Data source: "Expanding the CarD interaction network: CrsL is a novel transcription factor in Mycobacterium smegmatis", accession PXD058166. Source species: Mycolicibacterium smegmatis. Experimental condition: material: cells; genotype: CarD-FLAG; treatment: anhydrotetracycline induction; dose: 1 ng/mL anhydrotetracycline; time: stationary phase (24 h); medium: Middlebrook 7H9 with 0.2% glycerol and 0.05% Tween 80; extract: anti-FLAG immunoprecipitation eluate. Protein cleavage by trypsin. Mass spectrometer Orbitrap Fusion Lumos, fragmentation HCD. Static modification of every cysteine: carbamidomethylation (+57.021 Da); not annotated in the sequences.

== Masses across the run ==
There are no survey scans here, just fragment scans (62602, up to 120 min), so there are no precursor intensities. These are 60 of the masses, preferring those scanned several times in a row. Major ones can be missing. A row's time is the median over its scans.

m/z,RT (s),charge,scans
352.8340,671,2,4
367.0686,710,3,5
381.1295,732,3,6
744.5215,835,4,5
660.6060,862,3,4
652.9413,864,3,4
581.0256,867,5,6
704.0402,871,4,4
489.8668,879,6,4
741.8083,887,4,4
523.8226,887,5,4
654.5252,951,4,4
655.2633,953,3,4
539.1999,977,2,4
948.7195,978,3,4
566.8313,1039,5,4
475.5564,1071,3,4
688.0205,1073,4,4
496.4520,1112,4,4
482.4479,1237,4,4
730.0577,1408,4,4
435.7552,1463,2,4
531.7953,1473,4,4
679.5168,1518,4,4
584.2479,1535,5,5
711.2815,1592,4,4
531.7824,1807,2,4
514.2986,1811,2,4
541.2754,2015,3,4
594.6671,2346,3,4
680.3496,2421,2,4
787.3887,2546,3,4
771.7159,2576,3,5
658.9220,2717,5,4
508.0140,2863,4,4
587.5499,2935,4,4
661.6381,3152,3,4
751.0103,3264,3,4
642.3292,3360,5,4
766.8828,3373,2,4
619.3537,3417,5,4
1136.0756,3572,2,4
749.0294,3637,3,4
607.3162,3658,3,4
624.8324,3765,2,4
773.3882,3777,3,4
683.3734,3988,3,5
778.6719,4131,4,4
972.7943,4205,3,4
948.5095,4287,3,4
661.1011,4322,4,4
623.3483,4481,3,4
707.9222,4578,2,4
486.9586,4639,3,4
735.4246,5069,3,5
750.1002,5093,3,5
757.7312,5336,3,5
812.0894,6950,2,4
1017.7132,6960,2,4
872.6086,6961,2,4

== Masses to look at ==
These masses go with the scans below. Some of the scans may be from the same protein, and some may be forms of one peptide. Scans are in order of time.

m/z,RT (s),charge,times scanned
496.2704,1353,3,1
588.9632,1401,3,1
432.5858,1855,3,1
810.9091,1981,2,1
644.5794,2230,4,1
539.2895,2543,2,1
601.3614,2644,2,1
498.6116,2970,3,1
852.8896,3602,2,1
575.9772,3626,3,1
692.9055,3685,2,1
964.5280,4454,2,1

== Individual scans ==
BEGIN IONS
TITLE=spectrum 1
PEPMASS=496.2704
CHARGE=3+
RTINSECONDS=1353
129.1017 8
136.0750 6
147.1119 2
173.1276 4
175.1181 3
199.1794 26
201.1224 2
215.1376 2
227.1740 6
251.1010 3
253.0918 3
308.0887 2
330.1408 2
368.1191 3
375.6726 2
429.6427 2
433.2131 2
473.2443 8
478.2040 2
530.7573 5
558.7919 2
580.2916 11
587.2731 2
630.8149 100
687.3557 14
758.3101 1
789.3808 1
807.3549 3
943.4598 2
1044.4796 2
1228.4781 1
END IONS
Best hit: IITVDRDQLNSGR (prob. 0.99)
Matched peaks: y11^2 (630.81) | a2 (199.18) | y12^2 (687.36) | y10^2 (580.29) | y8^2 (473.24) | b2 (227.17) | y9^2 (530.76) | int(TV-CO) (173.13) | y1 (175.12) | y4 (433.21) | int(IT) (215.14) | int(TV) (201.12) | y7 (789.38)

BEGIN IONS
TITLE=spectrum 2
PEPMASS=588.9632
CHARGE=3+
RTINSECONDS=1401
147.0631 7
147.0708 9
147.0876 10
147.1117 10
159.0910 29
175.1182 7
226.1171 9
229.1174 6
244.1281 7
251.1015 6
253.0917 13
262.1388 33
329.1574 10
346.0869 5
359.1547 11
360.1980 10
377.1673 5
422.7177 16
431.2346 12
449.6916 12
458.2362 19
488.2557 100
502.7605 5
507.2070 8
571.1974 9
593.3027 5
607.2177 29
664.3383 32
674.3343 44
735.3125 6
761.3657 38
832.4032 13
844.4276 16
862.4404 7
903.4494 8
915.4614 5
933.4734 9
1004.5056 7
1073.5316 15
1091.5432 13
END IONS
Best hit: LVHGGEAPTAASWGAANR (prob. 0.99)
Matched peaks: y5 (488.26) | y6 (674.33) | y7 (761.37) | b7 (664.34) | imm. W (159.09) | b10-H2O^2 (458.24) | b9-H2O^2 (422.72) | b9-H2O (844.43) | b12-H2O (1073.53) | y8 (832.40) | b12 (1091.54) | y4 (431.23) | y3 (360.20) | y6-NH3^2 (329.16) | int(TAA-H2O) (226.12) | b10 (933.47) | b11 (1004.51) | int(TAA) (244.13) | b9 (862.44) | y1 (175.12) | b6 (593.30) | b11^2 (502.76) | b10-H2O (915.46)

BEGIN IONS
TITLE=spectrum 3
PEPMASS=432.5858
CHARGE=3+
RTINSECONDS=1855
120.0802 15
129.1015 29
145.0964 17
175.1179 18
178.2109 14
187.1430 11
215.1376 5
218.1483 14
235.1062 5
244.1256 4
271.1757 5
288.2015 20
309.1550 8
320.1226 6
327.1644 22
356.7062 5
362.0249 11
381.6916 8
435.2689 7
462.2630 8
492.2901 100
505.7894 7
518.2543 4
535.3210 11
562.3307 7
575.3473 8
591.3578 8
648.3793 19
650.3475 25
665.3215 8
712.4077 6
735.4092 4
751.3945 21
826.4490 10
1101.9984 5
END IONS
Best hit: TALALNHLVSTR (prob. 0.99)
Matched peaks: y1 (175.12) | a2 (145.10) | y7 (826.45) | y4 (462.26) | y5 (575.35) | y10^2 (562.33) | y9^2 (505.79) | y6 (712.41) | y6^2 (356.71)

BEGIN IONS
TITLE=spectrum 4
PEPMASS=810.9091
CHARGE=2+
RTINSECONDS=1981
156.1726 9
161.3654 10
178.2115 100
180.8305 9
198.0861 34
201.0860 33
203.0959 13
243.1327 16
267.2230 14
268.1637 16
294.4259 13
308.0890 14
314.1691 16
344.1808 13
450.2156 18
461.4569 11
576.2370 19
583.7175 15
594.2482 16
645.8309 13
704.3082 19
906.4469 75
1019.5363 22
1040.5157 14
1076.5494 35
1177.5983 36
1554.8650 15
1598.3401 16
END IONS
Best hit: EALETGLGATNISSEK isolated at M+1 (prob. 0.90)
Matched peaks: y9 (906.45) | y12 (1177.60) | y11 (1076.55) | b2 (201.09) | y10 (1019.54) | y4 (450.22) | b3 (314.17) | int(LET) (344.18)

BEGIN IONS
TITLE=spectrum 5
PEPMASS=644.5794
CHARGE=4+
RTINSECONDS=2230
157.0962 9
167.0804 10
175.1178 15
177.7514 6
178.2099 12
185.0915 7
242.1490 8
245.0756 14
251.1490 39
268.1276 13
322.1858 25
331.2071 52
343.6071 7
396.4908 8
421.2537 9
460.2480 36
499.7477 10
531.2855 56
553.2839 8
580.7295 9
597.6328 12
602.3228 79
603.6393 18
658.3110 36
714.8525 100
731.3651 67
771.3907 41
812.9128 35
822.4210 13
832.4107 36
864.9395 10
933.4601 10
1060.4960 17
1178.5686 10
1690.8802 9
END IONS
Best hit: LHAVLDNCHPSAILTTTEAAEGVR (prob. 0.99)
Matched peaks: b13^2 (714.85) | y6 (602.32) | y7 (731.37) | y5 (531.29) | y3 (331.21) | b14^2 (771.39) | b2 (251.15) | y4 (460.25) | b12^2 (658.31) | y8 (832.41) | b15-H2O^2 (812.91) | b3 (322.19) | b9 (1060.50) | y1 (175.12) | int(PS-H2O) (167.08) | y9 (933.46) | b4 (421.25) | int(GV) (157.10) | int(PS) (185.09)

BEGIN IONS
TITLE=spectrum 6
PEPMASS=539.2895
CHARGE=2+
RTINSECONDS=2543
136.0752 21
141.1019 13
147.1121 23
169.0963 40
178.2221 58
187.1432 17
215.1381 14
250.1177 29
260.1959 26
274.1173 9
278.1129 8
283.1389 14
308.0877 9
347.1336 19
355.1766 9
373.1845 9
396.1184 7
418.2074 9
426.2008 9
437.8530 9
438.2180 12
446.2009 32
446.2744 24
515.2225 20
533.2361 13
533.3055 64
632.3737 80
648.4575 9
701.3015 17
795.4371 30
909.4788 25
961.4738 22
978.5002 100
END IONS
Best hit: unassigned

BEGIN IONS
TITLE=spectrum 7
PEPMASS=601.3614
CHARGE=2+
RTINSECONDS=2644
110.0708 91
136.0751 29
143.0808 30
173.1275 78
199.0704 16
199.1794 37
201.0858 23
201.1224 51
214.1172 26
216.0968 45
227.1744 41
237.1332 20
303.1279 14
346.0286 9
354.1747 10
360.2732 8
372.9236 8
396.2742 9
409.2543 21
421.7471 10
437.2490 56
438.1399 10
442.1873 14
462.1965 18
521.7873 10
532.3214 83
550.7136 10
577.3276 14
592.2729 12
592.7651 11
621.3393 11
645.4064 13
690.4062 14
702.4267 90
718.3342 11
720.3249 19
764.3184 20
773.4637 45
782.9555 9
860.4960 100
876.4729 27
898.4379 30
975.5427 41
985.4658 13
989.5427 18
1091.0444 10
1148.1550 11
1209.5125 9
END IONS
Best hit: ILVGELSTITR (prob. 0.90)
Matched peaks: b2 (227.17) | y9 (975.54) | a2 (199.18) | y8 (876.47) | y6 (690.41) | y5 (577.33)
Likely co-fragmented peptide: AAAESAGLPLFR [z=2] - b2 (143.08) | b3 (214.12) | y4 (532.32) | y5 (645.41) | y6 (702.43) | y7 (773.46) | y8 (860.50) | y9 (989.54)

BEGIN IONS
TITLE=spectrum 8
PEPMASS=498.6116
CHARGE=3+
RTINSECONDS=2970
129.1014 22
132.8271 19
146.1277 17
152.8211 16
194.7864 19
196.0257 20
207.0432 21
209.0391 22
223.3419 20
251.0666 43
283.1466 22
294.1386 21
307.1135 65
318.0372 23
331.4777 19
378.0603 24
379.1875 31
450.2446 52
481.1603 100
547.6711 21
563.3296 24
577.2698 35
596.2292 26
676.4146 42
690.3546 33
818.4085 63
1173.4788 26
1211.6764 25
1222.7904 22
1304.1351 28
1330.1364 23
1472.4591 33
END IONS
Best hit: FRSDALQIIAFGR (prob. 0.90)
Matched peaks: b7 (818.41) | y4 (450.24) | y6 (676.41) | b5 (577.27) | b6 (690.35) | y5 (563.33)

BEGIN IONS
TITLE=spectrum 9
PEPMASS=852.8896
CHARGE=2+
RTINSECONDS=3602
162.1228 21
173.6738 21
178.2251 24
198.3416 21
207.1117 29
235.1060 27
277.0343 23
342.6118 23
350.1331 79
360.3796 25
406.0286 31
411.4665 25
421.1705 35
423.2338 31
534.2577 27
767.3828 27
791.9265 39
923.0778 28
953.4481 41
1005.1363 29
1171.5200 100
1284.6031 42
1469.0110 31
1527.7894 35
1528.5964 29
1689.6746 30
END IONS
Best hit: YADALSMADNVMTFR (prob. 0.99)
Matched peaks: y10 (1171.52) | b3 (350.13) | y11 (1284.60) | y8 (953.45) | b4 (421.17) | y3 (423.23) | a2 (207.11) | b5 (534.26) | b2 (235.11) | y6 (767.38)

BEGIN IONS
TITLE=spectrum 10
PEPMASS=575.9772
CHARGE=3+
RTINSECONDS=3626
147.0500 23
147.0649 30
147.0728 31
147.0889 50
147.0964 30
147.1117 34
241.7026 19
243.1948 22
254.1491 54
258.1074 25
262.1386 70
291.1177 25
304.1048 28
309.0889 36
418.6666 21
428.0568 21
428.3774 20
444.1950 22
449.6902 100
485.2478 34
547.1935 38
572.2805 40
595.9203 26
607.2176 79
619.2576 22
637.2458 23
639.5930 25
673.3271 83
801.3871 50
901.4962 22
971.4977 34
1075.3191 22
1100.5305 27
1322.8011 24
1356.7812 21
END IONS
Best hit: ATVVALAEGLQTSFYR (prob. 0.90)
Matched peaks: y5 (673.33) | b3-H2O (254.15) | y6 (801.39) | y4 (572.28) | y3 (485.25) | y8 (971.50) | y9 (1100.53) | int(AEG) (258.11)

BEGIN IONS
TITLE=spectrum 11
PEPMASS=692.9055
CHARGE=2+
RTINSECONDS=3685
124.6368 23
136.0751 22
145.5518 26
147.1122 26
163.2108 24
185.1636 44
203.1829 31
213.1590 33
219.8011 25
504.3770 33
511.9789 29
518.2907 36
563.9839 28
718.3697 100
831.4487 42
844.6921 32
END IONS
Best hit: VLLDLLGEGLTNK (prob. 0.85)
Matched peaks: y7 (718.37) | a2 (185.16) | y8 (831.45) | b2 (213.16) | y1 (147.11)

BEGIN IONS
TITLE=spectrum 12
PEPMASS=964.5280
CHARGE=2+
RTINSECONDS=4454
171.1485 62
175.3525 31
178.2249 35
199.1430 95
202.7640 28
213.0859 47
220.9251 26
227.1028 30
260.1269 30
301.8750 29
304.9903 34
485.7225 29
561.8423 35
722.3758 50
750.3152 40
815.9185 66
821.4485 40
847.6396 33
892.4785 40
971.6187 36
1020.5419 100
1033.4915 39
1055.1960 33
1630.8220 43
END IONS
Best hit: VVVPDLDGLGAAVVGDYLR (prob. 0.90)
Matched peaks: y10 (1020.54) | b2 (199.14) | y16^2 (815.92) | a2 (171.15) | y6 (722.38) | int(PD) (213.09) | y16 (1630.82) | y8 (892.48) | y7 (821.45)

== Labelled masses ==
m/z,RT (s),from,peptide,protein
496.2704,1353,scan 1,IITVDRDQLNSGR,fadD32
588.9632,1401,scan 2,LVHGGEAPTAASWGAANR,glnA
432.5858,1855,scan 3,TALALNHLVSTR,von Willebrand factor type A (I7FKG6)
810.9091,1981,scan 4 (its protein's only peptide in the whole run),EALETGLGATNISSEK isolated at M+1,Lipoprotein LpqN (I7FSH8) (rests on one peptide)
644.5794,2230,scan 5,LHAVLDNCHPSAILTTTEAAEGVR,fadD32
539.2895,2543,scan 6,unlabelled,-
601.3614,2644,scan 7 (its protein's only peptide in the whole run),ILVGELSTITR,Membrane protein-like protein (I7G9Y6) (rests on one peptide)
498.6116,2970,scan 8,FRSDALQIIAFGR,von Willebrand factor type A (I7FKG6)
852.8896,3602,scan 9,YADALSMADNVMTFR,glnA
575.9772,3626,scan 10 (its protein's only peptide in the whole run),ATVVALAEGLQTSFYR,"O-methyltransferase, putative (A0R2N1) (rests on one peptide)"
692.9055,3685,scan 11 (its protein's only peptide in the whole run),VLLDLLGEGLTNK,Two component transcriptional regulatory protein devr (A0R2V2) (rests on one peptide)
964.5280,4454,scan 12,VVVPDLDGLGAAVVGDYLR,von Willebrand factor type A (I7FKG6)

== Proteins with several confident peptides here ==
- Scans 1 and 5: 2 peptides of Long-chain-fatty-acid--AMP ligase FadD32 (fadD32, A0R618). These scans cover residues 119-142 and 363-375 of its 630 residues.
- Scans 2 and 9: 2 peptides of Glutamine synthetase (glnA, A0R083). These scans cover residues 201-215 and 299-316 of its 446 residues.
- Scans 3, 8 and 12: 3 peptides of von Willebrand factor type A (MSMEI_5359, I7FKG6). These scans cover residues 497-521 and 644-662 of its 666 residues.